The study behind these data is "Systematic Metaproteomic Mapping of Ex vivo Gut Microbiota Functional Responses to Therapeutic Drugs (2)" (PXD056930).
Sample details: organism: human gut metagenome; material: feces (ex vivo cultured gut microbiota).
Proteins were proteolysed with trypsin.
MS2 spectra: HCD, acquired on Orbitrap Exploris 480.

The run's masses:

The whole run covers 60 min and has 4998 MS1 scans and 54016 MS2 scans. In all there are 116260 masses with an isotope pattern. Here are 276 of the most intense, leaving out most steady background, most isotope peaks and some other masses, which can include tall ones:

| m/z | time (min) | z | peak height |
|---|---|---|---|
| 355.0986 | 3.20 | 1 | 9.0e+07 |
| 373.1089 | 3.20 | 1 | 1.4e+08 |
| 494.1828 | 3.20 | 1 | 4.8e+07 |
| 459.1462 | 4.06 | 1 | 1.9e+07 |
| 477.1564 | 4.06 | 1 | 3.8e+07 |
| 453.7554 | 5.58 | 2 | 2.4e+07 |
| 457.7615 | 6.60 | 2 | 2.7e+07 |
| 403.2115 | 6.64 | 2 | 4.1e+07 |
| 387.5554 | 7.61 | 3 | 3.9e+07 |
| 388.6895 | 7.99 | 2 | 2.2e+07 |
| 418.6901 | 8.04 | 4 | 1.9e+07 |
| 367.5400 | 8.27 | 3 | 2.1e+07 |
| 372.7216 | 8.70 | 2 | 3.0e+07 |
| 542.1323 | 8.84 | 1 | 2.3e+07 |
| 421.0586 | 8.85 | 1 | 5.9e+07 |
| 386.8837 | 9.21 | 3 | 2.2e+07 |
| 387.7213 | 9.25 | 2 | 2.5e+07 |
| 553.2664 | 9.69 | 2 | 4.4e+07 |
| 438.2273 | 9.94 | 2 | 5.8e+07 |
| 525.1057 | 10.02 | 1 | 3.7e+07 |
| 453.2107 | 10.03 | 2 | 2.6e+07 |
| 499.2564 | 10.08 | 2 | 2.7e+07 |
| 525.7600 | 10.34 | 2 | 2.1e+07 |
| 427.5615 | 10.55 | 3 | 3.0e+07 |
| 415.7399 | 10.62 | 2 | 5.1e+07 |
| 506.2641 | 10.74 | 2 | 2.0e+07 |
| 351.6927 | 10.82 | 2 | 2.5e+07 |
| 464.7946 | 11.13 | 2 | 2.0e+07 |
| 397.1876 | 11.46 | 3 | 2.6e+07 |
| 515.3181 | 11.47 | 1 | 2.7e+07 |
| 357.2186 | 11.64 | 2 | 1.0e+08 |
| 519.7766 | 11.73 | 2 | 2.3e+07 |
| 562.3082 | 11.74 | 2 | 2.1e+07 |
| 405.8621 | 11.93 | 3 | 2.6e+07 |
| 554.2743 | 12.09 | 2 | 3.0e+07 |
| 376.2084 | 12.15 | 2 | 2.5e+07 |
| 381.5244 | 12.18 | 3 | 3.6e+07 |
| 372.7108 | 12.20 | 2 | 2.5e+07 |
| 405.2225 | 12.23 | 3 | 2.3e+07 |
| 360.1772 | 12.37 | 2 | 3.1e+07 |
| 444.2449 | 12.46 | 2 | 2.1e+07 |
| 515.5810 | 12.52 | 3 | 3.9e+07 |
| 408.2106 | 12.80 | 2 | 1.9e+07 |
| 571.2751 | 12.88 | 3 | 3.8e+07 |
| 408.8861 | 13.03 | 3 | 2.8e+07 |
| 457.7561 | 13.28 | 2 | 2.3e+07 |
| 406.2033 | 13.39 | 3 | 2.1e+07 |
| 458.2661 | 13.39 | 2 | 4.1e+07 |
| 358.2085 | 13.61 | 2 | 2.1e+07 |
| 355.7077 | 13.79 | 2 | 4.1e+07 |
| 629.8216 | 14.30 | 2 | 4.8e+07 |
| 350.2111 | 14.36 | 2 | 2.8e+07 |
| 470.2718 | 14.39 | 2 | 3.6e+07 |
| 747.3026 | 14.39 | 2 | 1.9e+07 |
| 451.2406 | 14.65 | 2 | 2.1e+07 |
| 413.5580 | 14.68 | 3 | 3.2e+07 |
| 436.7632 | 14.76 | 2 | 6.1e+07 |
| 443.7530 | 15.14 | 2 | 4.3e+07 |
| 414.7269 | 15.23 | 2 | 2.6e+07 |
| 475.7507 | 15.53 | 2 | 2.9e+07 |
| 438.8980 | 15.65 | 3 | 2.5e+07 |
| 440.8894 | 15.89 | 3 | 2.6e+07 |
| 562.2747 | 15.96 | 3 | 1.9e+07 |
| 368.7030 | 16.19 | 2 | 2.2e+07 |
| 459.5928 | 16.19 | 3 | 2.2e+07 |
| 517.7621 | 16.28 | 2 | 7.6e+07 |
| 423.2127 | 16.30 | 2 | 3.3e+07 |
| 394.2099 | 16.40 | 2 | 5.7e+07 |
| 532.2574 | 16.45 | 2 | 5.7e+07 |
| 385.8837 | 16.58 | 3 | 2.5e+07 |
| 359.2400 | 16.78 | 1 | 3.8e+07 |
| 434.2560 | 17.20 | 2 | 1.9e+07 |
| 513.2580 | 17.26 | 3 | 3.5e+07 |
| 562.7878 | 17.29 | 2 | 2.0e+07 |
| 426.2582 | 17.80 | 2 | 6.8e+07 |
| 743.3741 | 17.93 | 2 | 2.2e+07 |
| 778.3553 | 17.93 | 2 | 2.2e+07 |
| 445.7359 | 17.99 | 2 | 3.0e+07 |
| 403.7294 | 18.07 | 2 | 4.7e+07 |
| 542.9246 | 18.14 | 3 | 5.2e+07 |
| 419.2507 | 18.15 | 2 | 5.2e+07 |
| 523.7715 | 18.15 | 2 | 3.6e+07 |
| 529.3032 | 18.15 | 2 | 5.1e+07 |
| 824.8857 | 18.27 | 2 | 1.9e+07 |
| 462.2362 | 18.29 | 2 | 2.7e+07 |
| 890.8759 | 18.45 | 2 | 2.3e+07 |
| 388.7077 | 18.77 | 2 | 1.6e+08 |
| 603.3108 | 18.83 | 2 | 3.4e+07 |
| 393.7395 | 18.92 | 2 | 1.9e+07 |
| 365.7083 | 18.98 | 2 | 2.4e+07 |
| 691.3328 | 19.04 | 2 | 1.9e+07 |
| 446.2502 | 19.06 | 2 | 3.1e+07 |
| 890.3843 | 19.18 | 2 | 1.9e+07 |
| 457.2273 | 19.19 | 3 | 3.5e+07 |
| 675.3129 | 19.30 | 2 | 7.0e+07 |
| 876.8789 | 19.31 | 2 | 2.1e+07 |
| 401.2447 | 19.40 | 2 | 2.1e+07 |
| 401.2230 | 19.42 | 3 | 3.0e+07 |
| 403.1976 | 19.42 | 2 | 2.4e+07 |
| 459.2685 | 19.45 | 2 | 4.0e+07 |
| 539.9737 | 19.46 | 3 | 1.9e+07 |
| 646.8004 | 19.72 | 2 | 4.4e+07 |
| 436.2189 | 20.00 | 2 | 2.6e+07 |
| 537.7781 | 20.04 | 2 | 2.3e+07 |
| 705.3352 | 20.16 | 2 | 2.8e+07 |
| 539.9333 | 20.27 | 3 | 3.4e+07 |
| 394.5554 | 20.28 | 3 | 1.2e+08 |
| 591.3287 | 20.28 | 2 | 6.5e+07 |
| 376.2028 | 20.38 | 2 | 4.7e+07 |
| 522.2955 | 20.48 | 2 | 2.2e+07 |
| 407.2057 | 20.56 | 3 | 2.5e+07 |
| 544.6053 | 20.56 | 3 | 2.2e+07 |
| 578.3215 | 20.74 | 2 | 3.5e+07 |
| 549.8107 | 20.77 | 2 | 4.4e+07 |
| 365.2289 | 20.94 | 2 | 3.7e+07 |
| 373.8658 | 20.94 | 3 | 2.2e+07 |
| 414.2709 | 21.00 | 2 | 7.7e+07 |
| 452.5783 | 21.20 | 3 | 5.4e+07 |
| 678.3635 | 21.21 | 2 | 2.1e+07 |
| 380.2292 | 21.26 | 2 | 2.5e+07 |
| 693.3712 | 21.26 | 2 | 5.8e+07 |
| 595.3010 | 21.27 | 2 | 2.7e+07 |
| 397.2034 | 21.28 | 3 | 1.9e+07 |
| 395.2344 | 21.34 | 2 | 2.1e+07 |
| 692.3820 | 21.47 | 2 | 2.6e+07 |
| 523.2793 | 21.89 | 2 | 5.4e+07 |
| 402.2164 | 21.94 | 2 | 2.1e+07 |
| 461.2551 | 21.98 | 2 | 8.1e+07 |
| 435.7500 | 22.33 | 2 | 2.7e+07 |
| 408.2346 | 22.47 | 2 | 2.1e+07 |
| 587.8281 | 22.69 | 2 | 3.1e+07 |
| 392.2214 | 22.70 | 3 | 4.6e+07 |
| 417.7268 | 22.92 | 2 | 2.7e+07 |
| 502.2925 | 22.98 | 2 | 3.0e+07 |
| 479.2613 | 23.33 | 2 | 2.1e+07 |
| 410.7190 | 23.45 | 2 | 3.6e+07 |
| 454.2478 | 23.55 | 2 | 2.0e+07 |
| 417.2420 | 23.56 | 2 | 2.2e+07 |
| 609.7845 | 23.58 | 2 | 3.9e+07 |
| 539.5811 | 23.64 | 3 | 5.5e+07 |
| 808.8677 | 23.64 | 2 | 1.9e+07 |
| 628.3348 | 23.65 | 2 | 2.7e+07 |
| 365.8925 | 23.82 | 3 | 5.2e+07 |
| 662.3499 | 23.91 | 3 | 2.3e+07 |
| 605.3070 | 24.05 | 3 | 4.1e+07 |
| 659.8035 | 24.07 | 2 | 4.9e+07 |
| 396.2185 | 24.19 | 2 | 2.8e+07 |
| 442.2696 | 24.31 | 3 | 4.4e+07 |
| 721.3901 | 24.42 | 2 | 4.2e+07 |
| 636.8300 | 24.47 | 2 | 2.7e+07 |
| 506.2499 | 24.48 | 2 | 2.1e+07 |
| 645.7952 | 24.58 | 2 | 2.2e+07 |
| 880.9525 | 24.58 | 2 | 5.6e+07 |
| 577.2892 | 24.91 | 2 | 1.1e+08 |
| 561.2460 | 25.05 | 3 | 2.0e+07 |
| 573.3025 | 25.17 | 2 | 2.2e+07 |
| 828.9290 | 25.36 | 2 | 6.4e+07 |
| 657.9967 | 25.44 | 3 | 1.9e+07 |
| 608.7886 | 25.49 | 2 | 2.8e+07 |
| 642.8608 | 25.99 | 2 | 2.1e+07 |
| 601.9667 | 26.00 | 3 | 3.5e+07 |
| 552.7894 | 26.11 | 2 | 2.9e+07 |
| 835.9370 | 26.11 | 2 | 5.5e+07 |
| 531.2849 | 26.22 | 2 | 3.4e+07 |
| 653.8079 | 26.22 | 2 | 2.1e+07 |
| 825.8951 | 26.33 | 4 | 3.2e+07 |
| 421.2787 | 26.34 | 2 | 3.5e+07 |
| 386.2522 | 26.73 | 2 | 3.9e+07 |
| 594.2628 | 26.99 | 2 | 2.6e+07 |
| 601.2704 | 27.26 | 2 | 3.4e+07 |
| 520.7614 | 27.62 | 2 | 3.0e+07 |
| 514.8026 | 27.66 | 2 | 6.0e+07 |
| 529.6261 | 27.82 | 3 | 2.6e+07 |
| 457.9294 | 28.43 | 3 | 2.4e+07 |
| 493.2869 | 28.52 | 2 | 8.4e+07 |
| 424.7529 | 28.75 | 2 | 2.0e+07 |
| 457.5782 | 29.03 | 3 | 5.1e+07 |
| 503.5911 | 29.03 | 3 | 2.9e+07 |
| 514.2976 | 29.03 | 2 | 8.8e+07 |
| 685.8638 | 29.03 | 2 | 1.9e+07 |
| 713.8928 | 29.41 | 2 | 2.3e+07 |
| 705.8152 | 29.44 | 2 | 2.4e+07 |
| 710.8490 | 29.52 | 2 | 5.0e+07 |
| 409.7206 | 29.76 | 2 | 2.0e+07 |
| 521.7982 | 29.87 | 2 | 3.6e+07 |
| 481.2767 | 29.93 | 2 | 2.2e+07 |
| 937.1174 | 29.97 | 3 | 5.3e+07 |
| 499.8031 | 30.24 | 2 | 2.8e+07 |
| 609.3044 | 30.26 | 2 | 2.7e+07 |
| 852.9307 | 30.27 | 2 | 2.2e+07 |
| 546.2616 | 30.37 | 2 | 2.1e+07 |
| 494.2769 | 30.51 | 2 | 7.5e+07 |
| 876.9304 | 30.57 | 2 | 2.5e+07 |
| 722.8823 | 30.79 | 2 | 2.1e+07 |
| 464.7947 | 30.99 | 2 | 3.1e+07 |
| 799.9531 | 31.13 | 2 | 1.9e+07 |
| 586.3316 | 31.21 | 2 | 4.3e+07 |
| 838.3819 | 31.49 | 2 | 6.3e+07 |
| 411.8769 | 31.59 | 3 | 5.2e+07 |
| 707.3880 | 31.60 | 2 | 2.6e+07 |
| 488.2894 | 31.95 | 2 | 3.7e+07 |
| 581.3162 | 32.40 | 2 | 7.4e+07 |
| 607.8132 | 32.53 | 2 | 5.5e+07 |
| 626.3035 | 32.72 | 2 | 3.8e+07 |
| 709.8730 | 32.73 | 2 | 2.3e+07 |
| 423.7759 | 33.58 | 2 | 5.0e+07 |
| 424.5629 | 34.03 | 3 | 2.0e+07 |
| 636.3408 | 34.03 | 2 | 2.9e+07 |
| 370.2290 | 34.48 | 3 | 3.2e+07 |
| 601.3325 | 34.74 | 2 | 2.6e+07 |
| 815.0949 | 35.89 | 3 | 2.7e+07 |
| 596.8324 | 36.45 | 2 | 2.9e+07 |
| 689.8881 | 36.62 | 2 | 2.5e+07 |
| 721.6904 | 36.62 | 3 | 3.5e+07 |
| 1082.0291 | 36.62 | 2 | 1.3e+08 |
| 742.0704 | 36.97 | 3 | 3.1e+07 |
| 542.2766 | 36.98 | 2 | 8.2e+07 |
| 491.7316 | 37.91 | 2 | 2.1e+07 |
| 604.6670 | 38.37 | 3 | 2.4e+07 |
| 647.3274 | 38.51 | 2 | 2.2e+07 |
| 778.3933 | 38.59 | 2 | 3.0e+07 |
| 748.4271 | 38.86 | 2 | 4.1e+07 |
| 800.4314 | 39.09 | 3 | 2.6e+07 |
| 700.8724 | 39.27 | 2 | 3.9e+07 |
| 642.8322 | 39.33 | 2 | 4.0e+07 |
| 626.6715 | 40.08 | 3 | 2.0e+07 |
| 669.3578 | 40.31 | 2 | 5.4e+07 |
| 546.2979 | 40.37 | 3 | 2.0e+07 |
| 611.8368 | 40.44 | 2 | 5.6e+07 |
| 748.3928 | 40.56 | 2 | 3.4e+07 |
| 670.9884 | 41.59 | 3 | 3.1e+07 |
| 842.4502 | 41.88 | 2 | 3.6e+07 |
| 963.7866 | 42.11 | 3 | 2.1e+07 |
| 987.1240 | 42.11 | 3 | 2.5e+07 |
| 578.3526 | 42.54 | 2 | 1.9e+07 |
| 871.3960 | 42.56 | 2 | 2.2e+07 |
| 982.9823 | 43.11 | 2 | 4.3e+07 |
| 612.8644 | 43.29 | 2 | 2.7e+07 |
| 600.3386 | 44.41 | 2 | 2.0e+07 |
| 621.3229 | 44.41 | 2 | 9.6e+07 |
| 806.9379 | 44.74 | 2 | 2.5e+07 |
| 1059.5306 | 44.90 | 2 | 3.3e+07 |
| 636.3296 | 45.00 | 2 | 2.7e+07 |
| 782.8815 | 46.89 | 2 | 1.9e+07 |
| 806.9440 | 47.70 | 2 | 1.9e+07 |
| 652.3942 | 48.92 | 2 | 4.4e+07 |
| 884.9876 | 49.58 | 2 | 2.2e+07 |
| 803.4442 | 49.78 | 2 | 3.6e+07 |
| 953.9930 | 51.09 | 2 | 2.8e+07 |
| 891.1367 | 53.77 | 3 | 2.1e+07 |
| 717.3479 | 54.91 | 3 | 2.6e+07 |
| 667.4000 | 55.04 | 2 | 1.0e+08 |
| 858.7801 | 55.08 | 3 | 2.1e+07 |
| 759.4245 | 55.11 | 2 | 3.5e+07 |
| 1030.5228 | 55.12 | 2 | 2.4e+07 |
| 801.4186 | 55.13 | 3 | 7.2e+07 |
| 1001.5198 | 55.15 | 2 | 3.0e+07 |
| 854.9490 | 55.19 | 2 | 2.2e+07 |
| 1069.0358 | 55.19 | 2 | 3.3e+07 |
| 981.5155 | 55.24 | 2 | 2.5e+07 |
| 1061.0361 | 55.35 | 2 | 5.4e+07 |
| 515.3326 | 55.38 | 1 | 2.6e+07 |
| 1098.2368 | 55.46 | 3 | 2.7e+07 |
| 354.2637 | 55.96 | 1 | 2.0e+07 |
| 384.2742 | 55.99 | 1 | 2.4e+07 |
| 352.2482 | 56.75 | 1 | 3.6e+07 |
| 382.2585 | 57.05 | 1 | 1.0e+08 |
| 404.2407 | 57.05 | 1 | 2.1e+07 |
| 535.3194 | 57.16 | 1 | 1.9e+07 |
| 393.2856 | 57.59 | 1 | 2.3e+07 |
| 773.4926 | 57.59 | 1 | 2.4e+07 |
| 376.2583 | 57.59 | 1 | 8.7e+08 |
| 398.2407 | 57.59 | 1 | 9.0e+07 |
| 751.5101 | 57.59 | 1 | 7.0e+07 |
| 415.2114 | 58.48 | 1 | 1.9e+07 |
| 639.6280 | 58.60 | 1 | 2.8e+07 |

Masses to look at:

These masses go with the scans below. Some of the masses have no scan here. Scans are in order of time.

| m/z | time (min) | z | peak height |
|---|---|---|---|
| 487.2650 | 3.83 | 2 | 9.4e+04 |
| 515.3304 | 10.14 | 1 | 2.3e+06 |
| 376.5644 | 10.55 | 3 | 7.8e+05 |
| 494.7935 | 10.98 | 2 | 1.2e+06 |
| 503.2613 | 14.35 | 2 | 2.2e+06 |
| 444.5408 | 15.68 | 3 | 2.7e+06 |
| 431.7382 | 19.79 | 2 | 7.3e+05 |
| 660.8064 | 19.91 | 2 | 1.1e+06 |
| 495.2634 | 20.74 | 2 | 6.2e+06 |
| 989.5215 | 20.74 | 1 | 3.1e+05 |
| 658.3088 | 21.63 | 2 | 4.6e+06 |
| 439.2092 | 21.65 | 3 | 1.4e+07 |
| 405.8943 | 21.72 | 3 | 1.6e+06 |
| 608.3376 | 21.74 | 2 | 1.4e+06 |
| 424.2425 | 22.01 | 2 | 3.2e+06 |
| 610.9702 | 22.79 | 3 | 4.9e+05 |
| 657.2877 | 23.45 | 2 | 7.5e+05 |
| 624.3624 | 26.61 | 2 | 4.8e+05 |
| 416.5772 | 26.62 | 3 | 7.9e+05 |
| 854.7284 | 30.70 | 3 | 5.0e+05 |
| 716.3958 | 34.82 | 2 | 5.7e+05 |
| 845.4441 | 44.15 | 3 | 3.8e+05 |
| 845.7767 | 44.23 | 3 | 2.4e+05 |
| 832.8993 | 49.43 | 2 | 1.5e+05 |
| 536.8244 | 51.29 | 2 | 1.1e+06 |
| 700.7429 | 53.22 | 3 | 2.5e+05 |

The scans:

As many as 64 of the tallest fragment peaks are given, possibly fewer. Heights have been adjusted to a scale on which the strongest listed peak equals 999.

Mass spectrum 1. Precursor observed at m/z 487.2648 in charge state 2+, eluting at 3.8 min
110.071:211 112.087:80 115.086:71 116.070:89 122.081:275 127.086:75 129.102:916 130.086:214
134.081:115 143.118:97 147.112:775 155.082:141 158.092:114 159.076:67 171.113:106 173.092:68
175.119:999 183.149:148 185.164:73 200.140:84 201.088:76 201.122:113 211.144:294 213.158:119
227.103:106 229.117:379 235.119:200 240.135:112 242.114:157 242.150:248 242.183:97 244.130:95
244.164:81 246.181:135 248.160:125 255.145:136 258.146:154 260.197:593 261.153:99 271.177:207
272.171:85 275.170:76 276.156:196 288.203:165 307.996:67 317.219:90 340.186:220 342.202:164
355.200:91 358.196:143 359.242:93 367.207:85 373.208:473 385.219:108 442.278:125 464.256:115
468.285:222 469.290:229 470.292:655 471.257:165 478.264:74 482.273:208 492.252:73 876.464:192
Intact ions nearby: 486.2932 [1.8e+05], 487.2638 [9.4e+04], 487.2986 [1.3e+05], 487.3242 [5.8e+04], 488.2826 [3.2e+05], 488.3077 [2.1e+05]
Peptide matches: {"PGSIHPHTK": "99%"}
Peak assignments: [(110.07, "immonium H"), (127.09, "a2"), (129.10, "y1-H2O"), (130.09, "y1-NH3"), (147.11, "y1"), (155.08, "b2"), (240.14, "internal-GSI-H2O"), (242.11, "b3"), (248.16, "y2"), (258.15, "internal-GSI"), (355.20, "b4"), (358.20, "y6-NH3²⁺"), (367.21, "y3-H2O"), (385.22, "y3"), (464.26, "y4-H2O"), (478.26, "parent-H2O²⁺"), (482.27, "y4"), (492.25, "b5"), (876.46, "y8")]

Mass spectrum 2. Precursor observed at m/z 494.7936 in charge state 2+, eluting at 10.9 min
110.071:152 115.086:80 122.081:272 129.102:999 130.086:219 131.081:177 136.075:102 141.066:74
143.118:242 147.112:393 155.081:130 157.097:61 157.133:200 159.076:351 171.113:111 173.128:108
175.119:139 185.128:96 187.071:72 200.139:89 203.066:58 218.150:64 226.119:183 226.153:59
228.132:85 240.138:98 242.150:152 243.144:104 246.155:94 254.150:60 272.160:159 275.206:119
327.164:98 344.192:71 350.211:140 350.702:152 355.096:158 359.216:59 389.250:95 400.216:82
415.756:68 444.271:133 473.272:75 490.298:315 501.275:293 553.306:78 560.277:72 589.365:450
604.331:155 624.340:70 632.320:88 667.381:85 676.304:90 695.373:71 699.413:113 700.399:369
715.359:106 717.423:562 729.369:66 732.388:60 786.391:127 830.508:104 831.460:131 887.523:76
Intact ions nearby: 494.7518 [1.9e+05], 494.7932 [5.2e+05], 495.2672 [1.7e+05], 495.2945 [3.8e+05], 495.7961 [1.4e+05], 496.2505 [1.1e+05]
Peptide matches: {"TGIQVTNKK": "99%"}
Peak assignments: [(129.10, "y1-H2O"), (130.09, "y1-NH3"), (131.08, "a2"), (141.07, "b2-H2O"), (143.12, "internal-GI-CO"), (147.11, "y1"), (159.08, "b2"), (171.11, "internal-GI"), (200.14, "internal-QV-CO"), (228.13, "internal-QV"), (242.15, "internal-IQ"), (243.14, "internal-NK"), (254.15, "b3-H2O"), (272.16, "b3"), (275.21, "y2"), (344.19, "internal-TNK"), (350.21, "y6-H2O²⁺"), (350.70, "y6-NH3²⁺"), (359.22, "y6²⁺"), (389.25, "y3"), (400.22, "b4"), (415.76, "y7²⁺"), (444.27, "y8²⁺"), (473.27, "y4-NH3"), (490.30, "y4"), (589.37, "y5"), (699.41, "y6-H2O"), (700.40, "y6-NH3"), (717.42, "y6"), (830.51, "y7"), (887.52, "y8")]

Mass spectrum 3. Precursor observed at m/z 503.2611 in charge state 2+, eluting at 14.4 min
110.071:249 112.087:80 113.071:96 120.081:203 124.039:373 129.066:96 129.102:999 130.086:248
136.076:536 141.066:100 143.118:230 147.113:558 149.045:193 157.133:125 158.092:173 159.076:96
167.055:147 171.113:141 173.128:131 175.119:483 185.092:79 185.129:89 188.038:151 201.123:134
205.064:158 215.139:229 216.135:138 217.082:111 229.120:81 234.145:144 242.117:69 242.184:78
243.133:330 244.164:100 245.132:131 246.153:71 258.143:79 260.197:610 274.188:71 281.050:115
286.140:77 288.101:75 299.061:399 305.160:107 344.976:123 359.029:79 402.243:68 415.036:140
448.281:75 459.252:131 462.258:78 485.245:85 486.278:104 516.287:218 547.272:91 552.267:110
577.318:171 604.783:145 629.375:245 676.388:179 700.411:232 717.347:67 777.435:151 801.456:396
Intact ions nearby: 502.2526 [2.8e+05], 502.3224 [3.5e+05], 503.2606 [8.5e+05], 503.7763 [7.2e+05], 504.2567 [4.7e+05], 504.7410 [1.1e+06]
Peptide matches: {"GM(ox)TALNAGVR": "99%"}
Peak assignments: [(112.09, "immonium R-NH3"), (141.07, "b2-CH4SO"), (158.09, "y1-NH3"), (175.12, "y1"), (205.06, "b2"), (274.19, "y2"), (288.10, "b3-H2O"), (402.24, "y4"), (516.29, "y5"), (629.38, "y6"), (700.41, "y7"), (801.46, "y8")]

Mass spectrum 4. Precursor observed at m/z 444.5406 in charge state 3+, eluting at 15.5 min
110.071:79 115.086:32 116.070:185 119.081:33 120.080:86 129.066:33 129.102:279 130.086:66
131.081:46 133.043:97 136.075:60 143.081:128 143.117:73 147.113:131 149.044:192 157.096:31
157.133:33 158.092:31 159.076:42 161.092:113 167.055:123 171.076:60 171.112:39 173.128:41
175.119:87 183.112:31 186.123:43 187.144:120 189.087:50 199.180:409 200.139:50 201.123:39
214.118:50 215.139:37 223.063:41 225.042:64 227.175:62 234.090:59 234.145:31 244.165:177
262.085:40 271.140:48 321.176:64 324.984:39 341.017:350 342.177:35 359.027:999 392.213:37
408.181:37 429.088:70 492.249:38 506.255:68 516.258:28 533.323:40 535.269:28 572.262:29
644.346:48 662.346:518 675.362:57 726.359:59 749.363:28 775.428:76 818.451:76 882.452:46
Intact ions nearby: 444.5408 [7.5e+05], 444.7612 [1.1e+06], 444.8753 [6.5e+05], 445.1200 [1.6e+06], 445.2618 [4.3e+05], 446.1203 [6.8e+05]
Peptide matches: {"STC(cam)TGVEM(ox)FRK": "90%"}
Peak assignments: [(120.08, "immonium F"), (129.10, "y1-H2O"), (130.09, "y1-NH3"), (133.04, "immonium C(cam)"), (147.11, "y1"), (161.09, "a2"), (171.08, "b2-H2O"), (189.09, "b2"), (492.25, "y8²⁺"), (572.26, "y9²⁺"), (726.36, "y5"), (818.45, "y7-CH4SO"), (882.45, "y7")]

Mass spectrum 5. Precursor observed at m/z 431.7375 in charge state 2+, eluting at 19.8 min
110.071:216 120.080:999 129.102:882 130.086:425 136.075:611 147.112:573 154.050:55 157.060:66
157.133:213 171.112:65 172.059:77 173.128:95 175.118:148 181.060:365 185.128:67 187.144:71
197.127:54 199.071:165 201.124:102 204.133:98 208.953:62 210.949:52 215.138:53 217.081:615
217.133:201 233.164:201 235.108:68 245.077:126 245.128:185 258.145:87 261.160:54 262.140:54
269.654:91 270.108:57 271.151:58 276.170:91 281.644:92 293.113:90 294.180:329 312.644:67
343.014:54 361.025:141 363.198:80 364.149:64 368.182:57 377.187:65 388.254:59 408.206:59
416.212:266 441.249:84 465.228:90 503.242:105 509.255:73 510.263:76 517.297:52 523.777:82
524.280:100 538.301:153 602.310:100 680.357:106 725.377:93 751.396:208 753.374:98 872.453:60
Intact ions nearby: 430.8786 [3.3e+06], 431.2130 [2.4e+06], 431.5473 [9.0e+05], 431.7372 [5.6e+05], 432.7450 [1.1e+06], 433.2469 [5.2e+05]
Peptide matches: {"LFVSPGDK": "80%", "something unlisted": "20%"}
Peak assignments: [(120.08, "immonium F"), (129.10, "y1-H2O"), (130.09, "y1-NH3"), (147.11, "y1"), (233.16, "a2"), (261.16, "b2"), (262.14, "y2"), (270.11, "internal-PGD"), (416.21, "y4"), (503.24, "y5"), (602.31, "y6")]

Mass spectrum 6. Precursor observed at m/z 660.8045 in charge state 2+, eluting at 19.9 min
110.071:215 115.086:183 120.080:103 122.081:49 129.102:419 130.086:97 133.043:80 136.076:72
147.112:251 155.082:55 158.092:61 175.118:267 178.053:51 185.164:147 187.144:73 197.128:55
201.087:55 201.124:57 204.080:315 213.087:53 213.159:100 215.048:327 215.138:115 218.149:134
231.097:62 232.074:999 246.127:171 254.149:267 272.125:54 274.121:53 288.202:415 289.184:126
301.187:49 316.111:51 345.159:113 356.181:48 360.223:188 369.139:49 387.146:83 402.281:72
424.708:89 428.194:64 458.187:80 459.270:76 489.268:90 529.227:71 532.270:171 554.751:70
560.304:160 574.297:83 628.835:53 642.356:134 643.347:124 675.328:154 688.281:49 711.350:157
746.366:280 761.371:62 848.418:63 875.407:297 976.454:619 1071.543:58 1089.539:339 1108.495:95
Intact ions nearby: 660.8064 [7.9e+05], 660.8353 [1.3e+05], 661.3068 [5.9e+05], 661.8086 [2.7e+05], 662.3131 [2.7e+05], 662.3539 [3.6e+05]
Peptide matches: {"AC(cam)LTEADAEAAAK": "90%"}
Peak assignments: [(129.10, "y1-H2O"), (130.09, "y1-NH3"), (133.04, "immonium C(cam)"), (147.11, "y1"), (187.14, "internal-LT-CO"), (197.13, "internal-LT-H2O"), (201.09, "internal-EA"), (201.12, "y2-NH3"), (204.08, "a2"), (213.09, "internal-TE-H2O"), (215.14, "internal-LT"), (218.15, "y2"), (231.10, "internal-TE"), (232.07, "b2"), (246.13, "internal-C(cam)L-CO"), (272.13, "internal-AEA"), (274.12, "internal-C(cam)L"), (289.18, "y3"), (316.11, "internal-EAD"), (345.16, "b3"), (360.22, "y4"), (428.19, "b4-H2O"), (489.27, "y5"), (560.30, "y6"), (675.33, "y7"), (746.37, "y8"), (875.41, "y9"), (976.45, "y10"), (1089.54, "y11")]

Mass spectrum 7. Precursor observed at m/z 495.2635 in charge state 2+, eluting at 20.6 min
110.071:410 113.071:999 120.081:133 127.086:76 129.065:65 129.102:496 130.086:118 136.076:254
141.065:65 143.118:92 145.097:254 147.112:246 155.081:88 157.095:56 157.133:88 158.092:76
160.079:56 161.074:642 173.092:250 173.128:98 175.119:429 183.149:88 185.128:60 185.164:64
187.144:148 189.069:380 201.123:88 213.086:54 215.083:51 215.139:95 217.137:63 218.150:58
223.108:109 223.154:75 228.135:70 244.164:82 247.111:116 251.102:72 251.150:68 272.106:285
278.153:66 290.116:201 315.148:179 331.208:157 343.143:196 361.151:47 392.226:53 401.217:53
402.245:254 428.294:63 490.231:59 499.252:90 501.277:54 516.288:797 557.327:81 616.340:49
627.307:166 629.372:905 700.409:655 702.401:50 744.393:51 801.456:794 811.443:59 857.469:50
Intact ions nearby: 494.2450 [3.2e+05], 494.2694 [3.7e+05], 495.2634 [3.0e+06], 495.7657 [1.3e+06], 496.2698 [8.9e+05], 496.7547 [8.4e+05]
Compared with scan 3, this peptide measures about 16.00 Da lighter. The peaks in common include scan 3's y1, y4, y5, y6, y7 and y8. Shifted by that mass: that scan's b2 to 189.07.
Peptide matches: {"GMTALNAGVR": "99%"}
Peak assignments: [(129.07, "internal-AG"), (129.10, "internal-GV-CO"), (145.10, "internal-TA-CO"), (155.08, "internal-TA-H2O"), (157.10, "internal-GV"), (157.13, "internal-AL-CO"), (158.09, "y1-NH3"), (161.07, "a2"), (173.09, "internal-TA"), (175.12, "y1"), (185.13, "internal-AL"), (189.07, "b2"), (228.14, "internal-LN"), (272.11, "b3-H2O"), (290.12, "b3"), (331.21, "y3"), (343.14, "b4-H2O"), (361.15, "b4"), (392.23, "y8-H2O²⁺"), (402.25, "y4"), (516.29, "y5"), (629.37, "y6"), (700.41, "y7"), (801.46, "y8")]

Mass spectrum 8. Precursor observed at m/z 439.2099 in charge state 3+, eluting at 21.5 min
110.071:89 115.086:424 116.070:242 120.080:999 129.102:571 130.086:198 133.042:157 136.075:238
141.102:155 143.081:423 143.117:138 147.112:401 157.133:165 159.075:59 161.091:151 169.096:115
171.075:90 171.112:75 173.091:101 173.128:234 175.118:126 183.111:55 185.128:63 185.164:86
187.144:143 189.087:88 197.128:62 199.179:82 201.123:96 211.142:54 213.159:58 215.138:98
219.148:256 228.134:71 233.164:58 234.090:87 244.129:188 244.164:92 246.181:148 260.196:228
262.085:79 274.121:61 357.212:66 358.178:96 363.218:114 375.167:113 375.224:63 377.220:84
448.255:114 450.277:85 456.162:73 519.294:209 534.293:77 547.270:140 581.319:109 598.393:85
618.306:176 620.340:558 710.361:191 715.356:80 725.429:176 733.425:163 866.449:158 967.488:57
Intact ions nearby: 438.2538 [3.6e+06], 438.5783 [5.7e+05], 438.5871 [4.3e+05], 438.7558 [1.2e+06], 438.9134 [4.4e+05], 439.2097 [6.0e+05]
Compared with scan 4, this peptide measures about 15.99 Da lighter. Shared peaks include scan 4's b2 and y1. Moved by the same mass: that scan's y5 to 710.36, y7 to 866.45.
Peptide matches: {"STC(cam)TGVEMFRK": "99%"}
Peak assignments: [(120.08, "immonium F"), (129.10, "y1-H2O"), (130.09, "y1-NH3"), (133.04, "immonium C(cam)"), (147.11, "y1"), (161.09, "a2"), (171.08, "b2-H2O"), (189.09, "b2"), (450.28, "y3"), (581.32, "y4"), (710.36, "y5"), (866.45, "y7"), (967.49, "y8")]
Likely interfering peptide: AAITAAMVK (2+), giving b2 143.08, y2 246.18, b4 357.21, y3 377.22, y4 448.26, y5 519.29, y6 620.34, y7 733.43

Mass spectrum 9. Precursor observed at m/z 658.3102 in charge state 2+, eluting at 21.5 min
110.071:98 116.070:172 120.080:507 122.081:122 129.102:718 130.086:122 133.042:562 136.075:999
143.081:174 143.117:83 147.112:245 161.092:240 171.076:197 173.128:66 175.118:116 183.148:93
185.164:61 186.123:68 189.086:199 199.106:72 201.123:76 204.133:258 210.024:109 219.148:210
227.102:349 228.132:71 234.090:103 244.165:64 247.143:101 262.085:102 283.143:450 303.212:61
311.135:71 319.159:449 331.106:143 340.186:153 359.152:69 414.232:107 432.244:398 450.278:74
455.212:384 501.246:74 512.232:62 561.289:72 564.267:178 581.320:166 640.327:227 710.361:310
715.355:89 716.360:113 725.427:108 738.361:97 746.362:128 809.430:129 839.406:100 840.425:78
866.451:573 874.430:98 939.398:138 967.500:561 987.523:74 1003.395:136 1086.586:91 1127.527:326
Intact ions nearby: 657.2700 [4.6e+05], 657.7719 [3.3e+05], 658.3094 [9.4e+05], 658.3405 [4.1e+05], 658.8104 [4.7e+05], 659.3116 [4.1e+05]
The same neutral mass as scan 8, at another charge and at about the same time. Recurring here: that scan's b2, y1, y3, y4, y5, y7 and y8.
Peptide matches: {"STC(cam)TGVEMFRK": "99%"}
Peak assignments: [(120.08, "immonium F"), (129.10, "y1-H2O"), (130.09, "y1-NH3"), (133.04, "immonium C(cam)"), (147.11, "y1"), (161.09, "a2"), (171.08, "b2-H2O"), (189.09, "b2"), (303.21, "y2"), (331.11, "b3-H2O"), (450.28, "y3"), (564.27, "y9²⁺"), (581.32, "y4"), (710.36, "y5"), (809.43, "y6"), (866.45, "y7"), (967.50, "y8"), (1127.53, "y9")]

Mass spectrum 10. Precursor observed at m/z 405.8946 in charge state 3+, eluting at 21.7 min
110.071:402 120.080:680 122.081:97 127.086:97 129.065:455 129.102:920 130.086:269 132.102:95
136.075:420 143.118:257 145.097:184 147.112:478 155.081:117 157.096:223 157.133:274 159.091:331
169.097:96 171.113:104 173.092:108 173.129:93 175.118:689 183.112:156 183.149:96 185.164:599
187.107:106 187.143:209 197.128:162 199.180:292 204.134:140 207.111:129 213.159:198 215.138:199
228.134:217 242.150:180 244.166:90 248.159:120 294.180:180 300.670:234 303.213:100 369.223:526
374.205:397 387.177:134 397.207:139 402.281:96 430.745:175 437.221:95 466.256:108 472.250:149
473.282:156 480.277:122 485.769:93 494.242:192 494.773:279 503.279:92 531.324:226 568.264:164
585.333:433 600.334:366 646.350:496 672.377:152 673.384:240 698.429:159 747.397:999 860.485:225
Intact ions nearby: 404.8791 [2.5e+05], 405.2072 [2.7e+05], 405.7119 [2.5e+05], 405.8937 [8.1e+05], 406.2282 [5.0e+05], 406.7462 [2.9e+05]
Peptide matches: {"GAVGALTDEVKR": "99%"}
Peak assignments: [(129.07, "b2"), (175.12, "y1"), (228.13, "b3"), (242.15, "internal-GAL"), (303.21, "y2"), (374.21, "y6²⁺"), (402.28, "y3"), (430.75, "y7²⁺"), (485.77, "y9-H2O²⁺"), (494.77, "y9²⁺"), (531.32, "y4"), (646.35, "y5"), (747.40, "y6"), (860.49, "y7")]

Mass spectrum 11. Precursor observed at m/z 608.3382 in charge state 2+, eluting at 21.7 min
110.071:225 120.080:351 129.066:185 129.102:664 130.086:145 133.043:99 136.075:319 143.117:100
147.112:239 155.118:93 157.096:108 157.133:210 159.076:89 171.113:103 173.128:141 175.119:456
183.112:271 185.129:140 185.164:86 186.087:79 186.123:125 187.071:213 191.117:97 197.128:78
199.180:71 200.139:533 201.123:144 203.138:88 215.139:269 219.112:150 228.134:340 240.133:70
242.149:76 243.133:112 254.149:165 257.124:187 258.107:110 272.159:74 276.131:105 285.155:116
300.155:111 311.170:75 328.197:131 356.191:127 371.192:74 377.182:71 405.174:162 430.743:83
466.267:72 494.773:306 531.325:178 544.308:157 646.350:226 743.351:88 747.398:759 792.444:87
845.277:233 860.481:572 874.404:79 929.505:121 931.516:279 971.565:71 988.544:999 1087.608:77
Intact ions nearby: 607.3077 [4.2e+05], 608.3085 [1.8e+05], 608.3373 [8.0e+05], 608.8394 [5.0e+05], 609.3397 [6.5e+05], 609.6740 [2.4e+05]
The same neutral mass as scan 10, at another charge and at about the same time. Shared peaks include that scan's b3, y1, y4, y5, y6, y7, y7²⁺ and y9²⁺.
Peptide matches: {"GAVGALTDEVKR": "99%"}
Peak assignments: [(129.07, "b2"), (129.10, "internal-VG-CO"), (143.12, "internal-AV-CO"), (157.10, "internal-VG"), (157.13, "internal-AL-CO"), (171.11, "internal-AV"), (175.12, "y1"), (185.13, "internal-AL"), (197.13, "internal-LT-H2O"), (200.14, "a3"), (215.14, "internal-LT"), (228.13, "b3"), (242.15, "internal-GAL"), (285.16, "b4"), (328.20, "a5"), (356.19, "b5"), (430.74, "y7²⁺"), (466.27, "y8²⁺"), (494.77, "y9²⁺"), (531.33, "y4"), (544.31, "y10²⁺"), (646.35, "y5"), (747.40, "y6"), (860.48, "y7"), (931.52, "y8"), (988.54, "y9"), (1087.61, "y10")]

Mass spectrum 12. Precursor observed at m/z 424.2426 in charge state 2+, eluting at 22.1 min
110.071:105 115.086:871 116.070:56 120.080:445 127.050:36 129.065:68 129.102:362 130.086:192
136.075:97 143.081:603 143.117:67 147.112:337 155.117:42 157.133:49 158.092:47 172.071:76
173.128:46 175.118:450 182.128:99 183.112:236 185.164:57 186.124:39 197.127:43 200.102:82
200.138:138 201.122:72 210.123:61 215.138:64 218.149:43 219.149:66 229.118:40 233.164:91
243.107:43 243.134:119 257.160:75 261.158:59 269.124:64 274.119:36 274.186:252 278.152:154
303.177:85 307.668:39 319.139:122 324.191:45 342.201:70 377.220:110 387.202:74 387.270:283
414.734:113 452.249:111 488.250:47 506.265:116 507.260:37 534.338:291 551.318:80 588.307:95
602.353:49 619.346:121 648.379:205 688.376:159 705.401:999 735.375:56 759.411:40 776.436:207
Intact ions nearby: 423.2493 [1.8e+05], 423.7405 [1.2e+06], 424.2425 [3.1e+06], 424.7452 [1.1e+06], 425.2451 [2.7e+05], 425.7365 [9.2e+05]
Peptide matches: {"AAGNFIVR": "99%"}
Peak assignments: [(115.09, "a2"), (120.08, "immonium F"), (129.07, "internal-AG"), (143.08, "b2"), (158.09, "y1-NH3"), (172.07, "internal-GN"), (175.12, "y1"), (200.10, "b3"), (233.16, "internal-FI-CO"), (243.11, "internal-AGN"), (257.16, "y2-NH3"), (261.16, "internal-FI"), (274.19, "y2"), (319.14, "internal-GNF"), (387.27, "y3"), (534.34, "y4"), (648.38, "y5"), (688.38, "y6-NH3"), (705.40, "y6"), (759.41, "y7-NH3"), (776.44, "y7")]

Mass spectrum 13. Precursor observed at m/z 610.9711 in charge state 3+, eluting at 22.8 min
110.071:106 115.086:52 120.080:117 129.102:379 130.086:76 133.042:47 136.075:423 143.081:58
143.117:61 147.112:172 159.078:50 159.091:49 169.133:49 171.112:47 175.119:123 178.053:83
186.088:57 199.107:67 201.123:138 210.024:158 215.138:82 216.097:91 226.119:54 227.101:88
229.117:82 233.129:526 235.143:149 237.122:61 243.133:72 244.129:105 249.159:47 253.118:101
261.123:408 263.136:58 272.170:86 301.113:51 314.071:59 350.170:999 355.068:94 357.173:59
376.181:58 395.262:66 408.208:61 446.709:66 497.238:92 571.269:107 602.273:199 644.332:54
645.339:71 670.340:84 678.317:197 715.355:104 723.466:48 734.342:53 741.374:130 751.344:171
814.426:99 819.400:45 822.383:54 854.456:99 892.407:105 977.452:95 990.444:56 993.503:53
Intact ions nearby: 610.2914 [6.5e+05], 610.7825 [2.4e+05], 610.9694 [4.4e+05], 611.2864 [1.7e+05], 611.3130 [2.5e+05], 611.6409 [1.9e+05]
Peptide matches: {"SQAGHVGNPELAVYSSSK": "90%"}
Peak assignments: [(110.07, "immonium H"), (129.10, "y1-H2O"), (130.09, "y1-NH3"), (136.08, "immonium Y"), (147.11, "y1"), (216.10, "b2"), (350.17, "internal-VYS"), (408.21, "y4"), (571.27, "y5"), (670.34, "y6"), (741.37, "y7"), (751.34, "b8"), (854.46, "y8")]

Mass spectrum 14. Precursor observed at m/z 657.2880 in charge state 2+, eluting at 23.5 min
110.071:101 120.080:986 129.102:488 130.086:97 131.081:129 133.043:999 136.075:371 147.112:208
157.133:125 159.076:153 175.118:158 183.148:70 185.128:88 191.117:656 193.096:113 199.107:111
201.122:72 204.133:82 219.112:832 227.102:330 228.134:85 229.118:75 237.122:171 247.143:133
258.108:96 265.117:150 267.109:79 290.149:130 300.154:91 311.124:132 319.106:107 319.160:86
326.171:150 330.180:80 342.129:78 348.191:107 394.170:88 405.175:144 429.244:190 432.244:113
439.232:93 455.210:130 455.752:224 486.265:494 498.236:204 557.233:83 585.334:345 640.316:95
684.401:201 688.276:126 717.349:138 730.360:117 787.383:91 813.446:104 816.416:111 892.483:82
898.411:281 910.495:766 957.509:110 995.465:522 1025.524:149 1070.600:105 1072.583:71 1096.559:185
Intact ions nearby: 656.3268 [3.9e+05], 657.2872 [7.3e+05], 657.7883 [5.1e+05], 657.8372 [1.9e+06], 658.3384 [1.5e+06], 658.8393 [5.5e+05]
Peptide matches: {"SAC(cam)PPIMYSC(cam)K": "99%"}
Peak assignments: [(129.10, "y1-H2O"), (130.09, "y1-NH3"), (131.08, "a2"), (133.04, "immonium C(cam)"), (136.08, "immonium Y"), (147.11, "y1"), (159.08, "b2"), (319.11, "b3"), (394.17, "y3"), (498.24, "y8²⁺"), (557.23, "y4"), (688.28, "y5"), (898.41, "y7"), (995.47, "y8")]

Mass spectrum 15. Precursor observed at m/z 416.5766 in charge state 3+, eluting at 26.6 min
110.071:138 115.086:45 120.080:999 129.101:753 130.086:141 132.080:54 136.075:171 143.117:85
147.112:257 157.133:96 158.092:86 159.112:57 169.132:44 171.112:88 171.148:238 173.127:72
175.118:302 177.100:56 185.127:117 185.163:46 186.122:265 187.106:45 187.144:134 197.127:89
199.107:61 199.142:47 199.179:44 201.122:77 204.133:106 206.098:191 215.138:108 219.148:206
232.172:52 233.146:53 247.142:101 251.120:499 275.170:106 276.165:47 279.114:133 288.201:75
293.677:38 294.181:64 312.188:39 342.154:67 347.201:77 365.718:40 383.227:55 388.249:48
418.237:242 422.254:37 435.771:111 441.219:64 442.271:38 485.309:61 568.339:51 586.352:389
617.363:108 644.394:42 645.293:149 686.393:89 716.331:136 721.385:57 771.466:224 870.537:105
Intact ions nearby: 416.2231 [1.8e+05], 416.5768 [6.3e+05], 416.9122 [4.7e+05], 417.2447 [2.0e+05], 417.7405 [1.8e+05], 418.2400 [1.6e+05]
Peptide matches: {"MFVVGKPTIAGK": "99%"}
Peak assignments: [(120.08, "immonium F"), (129.10, "y1-H2O"), (130.09, "y1-NH3"), (147.11, "y1"), (186.12, "y2-H2O"), (187.11, "y2-NH3"), (204.13, "y2"), (251.12, "a2"), (275.17, "y3"), (279.11, "b2"), (293.68, "y6²⁺"), (294.18, "internal-PTI-H2O"), (312.19, "internal-PTI"), (383.23, "internal-PTIA"), (388.25, "y4"), (435.77, "y9²⁺"), (485.31, "y10²⁺"), (568.34, "y6-H2O"), (586.35, "y6"), (771.47, "y8"), (870.54, "y9")]

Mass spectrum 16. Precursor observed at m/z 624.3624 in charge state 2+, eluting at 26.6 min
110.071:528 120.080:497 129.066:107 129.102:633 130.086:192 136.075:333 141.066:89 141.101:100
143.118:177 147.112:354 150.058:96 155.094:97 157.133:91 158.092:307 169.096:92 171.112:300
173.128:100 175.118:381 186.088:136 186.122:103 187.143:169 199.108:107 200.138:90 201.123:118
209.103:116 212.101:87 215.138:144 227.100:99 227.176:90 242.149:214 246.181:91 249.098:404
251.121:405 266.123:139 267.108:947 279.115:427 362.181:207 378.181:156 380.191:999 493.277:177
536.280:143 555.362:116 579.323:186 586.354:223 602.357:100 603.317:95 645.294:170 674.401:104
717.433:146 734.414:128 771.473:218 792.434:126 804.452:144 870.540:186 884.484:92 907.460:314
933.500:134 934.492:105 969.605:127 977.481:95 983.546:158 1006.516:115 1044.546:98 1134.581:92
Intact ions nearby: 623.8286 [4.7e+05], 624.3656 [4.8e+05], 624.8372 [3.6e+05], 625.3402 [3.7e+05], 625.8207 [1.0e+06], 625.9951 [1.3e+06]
The same neutral mass as scan 15, in a different charge state and at about the same time. The peaks in common include that scan's b2, y1, y6, y8 and y9.
Peptide matches: {"MFVVGKPTIAGK": "90%"}
Peak assignments: [(120.08, "immonium F"), (129.10, "y1-H2O"), (130.09, "y1-NH3"), (147.11, "y1"), (186.12, "y2-H2O"), (242.15, "internal-IAG"), (251.12, "a2"), (279.12, "b2"), (378.18, "b3"), (586.35, "y6"), (771.47, "y8"), (870.54, "y9"), (969.61, "y10")]

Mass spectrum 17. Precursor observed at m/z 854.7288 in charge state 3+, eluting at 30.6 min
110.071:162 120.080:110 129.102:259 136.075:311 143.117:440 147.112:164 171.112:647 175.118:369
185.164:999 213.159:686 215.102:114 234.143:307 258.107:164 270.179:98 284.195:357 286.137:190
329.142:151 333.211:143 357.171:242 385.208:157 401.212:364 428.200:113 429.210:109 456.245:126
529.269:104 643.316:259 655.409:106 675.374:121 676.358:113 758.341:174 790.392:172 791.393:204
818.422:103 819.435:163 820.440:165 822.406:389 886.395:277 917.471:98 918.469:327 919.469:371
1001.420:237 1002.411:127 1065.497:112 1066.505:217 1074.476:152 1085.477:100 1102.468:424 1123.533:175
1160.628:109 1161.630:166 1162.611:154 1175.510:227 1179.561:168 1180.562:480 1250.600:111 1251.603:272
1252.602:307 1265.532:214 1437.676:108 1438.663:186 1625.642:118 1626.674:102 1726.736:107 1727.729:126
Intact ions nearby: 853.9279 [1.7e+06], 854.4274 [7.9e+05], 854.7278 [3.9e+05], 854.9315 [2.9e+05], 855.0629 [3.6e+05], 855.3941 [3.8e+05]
Peptide matches: {"LVAMGGIGHTSC(cam)LYTDQDNQPER": "99%"}
Peak assignments: [(110.07, "immonium H"), (136.08, "immonium Y"), (143.12, "internal-VA-CO"), (171.11, "internal-VA"), (175.12, "y1"), (185.16, "a2"), (213.16, "b2"), (284.20, "b3"), (401.21, "y3"), (529.27, "y4"), (643.32, "y5"), (758.34, "y6"), (818.42, "b9-H2O"), (886.40, "y7"), (919.47, "b10-H2O"), (1001.42, "y8"), (1074.48, "y19²⁺"), (1102.47, "y9"), (1175.51, "y21²⁺"), (1265.53, "y10"), (1726.74, "y14"), (1727.73, "y14+i")]

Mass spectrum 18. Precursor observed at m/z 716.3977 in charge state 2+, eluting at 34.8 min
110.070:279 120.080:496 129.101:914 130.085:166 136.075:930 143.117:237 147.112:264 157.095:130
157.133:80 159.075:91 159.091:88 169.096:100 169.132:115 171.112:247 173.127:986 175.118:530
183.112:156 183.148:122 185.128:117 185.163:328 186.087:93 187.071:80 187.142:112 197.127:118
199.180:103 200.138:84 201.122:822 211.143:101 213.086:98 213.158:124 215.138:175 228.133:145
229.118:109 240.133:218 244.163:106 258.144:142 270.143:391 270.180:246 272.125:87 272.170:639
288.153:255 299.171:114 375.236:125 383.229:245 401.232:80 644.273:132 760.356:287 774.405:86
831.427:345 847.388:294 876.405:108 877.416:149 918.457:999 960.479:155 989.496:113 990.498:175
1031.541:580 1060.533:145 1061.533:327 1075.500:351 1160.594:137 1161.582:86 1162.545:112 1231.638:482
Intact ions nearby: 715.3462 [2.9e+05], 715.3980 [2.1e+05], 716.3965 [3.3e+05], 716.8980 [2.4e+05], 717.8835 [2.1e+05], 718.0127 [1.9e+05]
Peptide matches: {"TVSIISGGNIDLSR": "95%", "TVSLISGGNIDLSR": "5%"}
The I/L forms fit the peaks equally well.
Peak assignments (first sequence): [(173.13, "a2"), (175.12, "y1"), (183.11, "b2-H2O"), (201.12, "b2"), (240.13, "internal-ISG-H2O"), (258.14, "internal-ISG"), (270.14, "b3-H2O"), (288.15, "b3"), (375.24, "y3"), (383.23, "b4-H2O"), (401.23, "b4"), (774.41, "y7"), (831.43, "y8"), (918.46, "y9"), (1031.54, "y10")]
Likely interfering peptide: GVLVALNDQISSGR (2+), giving b2 157.10, b3 270.18, y8 876.41, y9 989.50, y10 1060.53

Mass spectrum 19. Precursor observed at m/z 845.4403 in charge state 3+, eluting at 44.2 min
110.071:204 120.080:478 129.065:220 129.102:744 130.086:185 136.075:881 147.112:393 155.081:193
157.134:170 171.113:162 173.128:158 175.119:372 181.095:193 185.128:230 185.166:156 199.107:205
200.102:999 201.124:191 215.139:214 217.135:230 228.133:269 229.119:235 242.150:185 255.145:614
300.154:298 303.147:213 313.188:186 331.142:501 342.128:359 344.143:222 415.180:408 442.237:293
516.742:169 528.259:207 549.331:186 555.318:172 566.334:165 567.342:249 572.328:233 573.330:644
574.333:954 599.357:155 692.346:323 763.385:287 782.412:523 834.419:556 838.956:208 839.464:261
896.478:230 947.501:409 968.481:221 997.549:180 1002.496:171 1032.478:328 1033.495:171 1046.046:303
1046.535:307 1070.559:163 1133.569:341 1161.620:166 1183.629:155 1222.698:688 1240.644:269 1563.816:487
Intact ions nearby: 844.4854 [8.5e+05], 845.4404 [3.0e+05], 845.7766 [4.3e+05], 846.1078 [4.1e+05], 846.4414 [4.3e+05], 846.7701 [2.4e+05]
Peptide matches: {"AGAMIADLDLPEDPKTTYTIGTIK": "90%"}
Peak assignments: [(129.07, "b2"), (129.10, "y1-H2O"), (130.09, "y1-NH3"), (136.08, "immonium Y"), (147.11, "y1"), (200.10, "b3"), (201.12, "y4-NH3²⁺"), (300.15, "internal-IAD"), (303.15, "a4"), (331.14, "b4"), (342.13, "internal-PED"), (344.14, "internal-DLD"), (415.18, "internal-ADLD"), (782.41, "y14²⁺"), (838.96, "y15²⁺"), (839.46, "y15²⁺+i"), (997.55, "y9"), (1046.05, "y19²⁺"), (1222.70, "y11"), (1563.82, "y14")]

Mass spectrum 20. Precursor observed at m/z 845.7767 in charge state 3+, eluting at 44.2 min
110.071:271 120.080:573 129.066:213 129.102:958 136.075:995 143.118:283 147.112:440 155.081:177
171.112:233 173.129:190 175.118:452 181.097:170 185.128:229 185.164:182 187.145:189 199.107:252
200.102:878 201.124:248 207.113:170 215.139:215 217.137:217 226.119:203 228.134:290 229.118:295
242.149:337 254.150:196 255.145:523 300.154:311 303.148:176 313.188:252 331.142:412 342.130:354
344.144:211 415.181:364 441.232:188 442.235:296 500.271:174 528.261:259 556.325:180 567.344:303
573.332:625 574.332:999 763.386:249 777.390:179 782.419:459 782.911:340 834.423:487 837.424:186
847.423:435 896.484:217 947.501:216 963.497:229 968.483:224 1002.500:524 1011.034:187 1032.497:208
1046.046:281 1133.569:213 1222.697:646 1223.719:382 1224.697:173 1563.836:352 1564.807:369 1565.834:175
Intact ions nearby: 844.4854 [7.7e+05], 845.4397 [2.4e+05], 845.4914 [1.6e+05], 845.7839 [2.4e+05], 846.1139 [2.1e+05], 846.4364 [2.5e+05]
Peptide matches: {"AGAMIADLDLPEDPKTTYTIGTIK as its M+1 isotope": "90%"}
Peak assignments: [(129.07, "b2"), (129.10, "y1-H2O"), (136.08, "immonium Y"), (147.11, "y1"), (200.10, "b3"), (201.12, "y4-NH3²⁺"), (300.15, "internal-IAD"), (303.15, "a4"), (331.14, "b4"), (342.13, "internal-PED"), (344.14, "internal-DLD"), (415.18, "internal-ADLD"), (782.42, "y14²⁺"), (896.48, "y16²⁺"), (1002.50, "b19²⁺"), (1046.05, "y19²⁺"), (1222.70, "y11"), (1563.84, "y14")]

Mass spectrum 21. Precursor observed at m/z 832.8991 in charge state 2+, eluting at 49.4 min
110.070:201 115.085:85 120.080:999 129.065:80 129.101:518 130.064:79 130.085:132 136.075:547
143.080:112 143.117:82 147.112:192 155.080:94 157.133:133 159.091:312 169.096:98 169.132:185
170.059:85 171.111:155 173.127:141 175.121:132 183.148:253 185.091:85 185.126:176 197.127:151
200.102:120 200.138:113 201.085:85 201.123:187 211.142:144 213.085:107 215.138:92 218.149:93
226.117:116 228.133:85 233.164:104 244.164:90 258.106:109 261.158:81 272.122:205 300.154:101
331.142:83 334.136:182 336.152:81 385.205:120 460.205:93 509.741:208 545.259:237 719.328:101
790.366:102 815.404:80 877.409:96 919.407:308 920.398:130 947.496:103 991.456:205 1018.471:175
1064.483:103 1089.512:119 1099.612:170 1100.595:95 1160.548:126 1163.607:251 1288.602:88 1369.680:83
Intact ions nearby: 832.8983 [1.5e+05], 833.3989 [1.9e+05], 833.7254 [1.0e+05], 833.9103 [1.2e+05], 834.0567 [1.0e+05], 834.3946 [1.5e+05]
Peptide matches: {"KQEDFAAEVAAQMAGV": "90%"}
Peak assignments: [(120.08, "immonium F"), (228.13, "y3-H2O"), (272.12, "internal-AAE"), (300.15, "internal-AEV"), (331.14, "internal-AQM"), (334.14, "internal-DFA"), (460.21, "b8²⁺"), (509.74, "b9²⁺"), (545.26, "b10²⁺"), (719.33, "b6"), (790.37, "b7"), (919.41, "b8"), (1018.47, "b9"), (1089.51, "b10"), (1160.55, "b11"), (1288.60, "b12")]

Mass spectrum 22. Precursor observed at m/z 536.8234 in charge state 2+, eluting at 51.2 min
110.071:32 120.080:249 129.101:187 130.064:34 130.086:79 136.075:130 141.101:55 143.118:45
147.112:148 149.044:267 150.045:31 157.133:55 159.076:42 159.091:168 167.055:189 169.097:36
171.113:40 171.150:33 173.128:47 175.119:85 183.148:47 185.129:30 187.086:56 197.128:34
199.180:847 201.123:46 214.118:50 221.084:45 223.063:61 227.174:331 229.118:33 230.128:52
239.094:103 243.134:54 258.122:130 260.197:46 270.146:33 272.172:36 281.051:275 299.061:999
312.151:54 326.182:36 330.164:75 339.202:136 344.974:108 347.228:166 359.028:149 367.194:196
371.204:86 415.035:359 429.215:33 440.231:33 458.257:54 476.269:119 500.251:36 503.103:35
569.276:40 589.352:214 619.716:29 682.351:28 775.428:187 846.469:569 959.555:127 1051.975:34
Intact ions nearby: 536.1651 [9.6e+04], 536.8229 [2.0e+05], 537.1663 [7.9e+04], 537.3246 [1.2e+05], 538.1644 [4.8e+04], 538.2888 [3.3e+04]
Peptide matches: {"LLAWLESIK": "99%"}
Peak assignments: [(129.10, "y1-H2O"), (130.09, "y1-NH3"), (147.11, "y1"), (159.09, "immonium W"), (199.18, "a2"), (227.17, "b2"), (230.13, "y4-NH3²⁺"), (260.20, "y2"), (312.15, "internal-LES-H2O"), (330.16, "internal-LES"), (347.23, "y3"), (371.20, "internal-LAW"), (429.22, "internal-WLE"), (458.26, "y4-H2O"), (476.27, "y4"), (500.25, "internal-AWLE"), (589.35, "y5"), (775.43, "y6"), (846.47, "y7"), (959.56, "y8")]

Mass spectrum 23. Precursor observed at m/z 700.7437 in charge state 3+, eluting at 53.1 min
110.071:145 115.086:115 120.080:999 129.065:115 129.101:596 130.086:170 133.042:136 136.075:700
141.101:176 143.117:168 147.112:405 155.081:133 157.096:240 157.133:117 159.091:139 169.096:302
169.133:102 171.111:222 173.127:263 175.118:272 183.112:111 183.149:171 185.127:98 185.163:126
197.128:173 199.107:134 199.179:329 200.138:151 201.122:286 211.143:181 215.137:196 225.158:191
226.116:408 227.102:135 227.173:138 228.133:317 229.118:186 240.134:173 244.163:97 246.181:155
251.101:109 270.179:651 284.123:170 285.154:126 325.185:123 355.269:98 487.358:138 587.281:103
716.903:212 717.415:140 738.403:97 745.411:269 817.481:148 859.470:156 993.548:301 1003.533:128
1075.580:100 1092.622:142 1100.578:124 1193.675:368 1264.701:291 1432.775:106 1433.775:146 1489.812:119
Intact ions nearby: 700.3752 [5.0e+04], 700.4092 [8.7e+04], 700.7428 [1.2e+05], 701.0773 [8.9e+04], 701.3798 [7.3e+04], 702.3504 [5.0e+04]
Peptide matches: {"VGLIGGLGPAATVDLYDKIVK as its M+1 isotope": "99%"}
Peak assignments: [(129.10, "a2"), (130.09, "y1-NH3"), (136.08, "immonium Y"), (147.11, "y1"), (157.10, "b2"), (226.12, "internal-GPA"), (228.13, "internal-IGG"), (240.13, "internal-PAA"), (246.18, "y2"), (270.18, "b3"), (285.15, "internal-GGLG"), (325.19, "internal-GLGP"), (487.36, "y4"), (716.90, "y13²⁺"), (745.41, "y14²⁺"), (817.48, "b10-H2O"), (993.55, "y8"), (1092.62, "y9"), (1193.68, "y10"), (1264.70, "y11"), (1432.78, "y13"), (1433.78, "y13+i"), (1489.81, "y14")]

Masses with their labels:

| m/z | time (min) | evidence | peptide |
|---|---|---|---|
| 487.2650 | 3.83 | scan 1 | PGSIHPHTK |
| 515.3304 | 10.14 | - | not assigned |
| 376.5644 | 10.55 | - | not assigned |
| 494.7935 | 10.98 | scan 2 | TGIQVTNKK |
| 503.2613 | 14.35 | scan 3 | GM(ox)TALNAGVR |
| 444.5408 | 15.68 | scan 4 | STC(cam)TGVEM(ox)FRK |
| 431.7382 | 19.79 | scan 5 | LFVSPGDK (uncertain) |
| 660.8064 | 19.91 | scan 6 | AC(cam)LTEADAEAAAK |
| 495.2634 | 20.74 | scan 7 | GMTALNAGVR |
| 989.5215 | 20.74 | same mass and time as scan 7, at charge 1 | GMTALNAGVR |
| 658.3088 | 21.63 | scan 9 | STC(cam)TGVEMFRK |
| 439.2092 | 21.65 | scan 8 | STC(cam)TGVEMFRK |
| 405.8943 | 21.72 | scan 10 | GAVGALTDEVKR |
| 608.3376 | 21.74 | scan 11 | GAVGALTDEVKR |
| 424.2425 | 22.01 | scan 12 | AAGNFIVR |
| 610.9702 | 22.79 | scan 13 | SQAGHVGNPELAVYSSSK |
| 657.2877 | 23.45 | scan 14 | SAC(cam)PPIMYSC(cam)K |
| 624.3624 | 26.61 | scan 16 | MFVVGKPTIAGK |
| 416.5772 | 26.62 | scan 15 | MFVVGKPTIAGK |
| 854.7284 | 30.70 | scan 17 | LVAMGGIGHTSC(cam)LYTDQDNQPER |
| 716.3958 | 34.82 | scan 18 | TVSIISGGNIDLSR |
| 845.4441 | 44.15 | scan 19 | AGAMIADLDLPEDPKTTYTIGTIK |
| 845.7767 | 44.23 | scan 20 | AGAMIADLDLPEDPKTTYTIGTIK as its M+1 isotope |
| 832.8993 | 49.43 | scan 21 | KQEDFAAEVAAQMAGV |
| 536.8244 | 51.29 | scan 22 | LLAWLESIK |
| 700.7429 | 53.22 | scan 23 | VGLIGGLGPAATVDLYDKIVK as its M+1 isotope |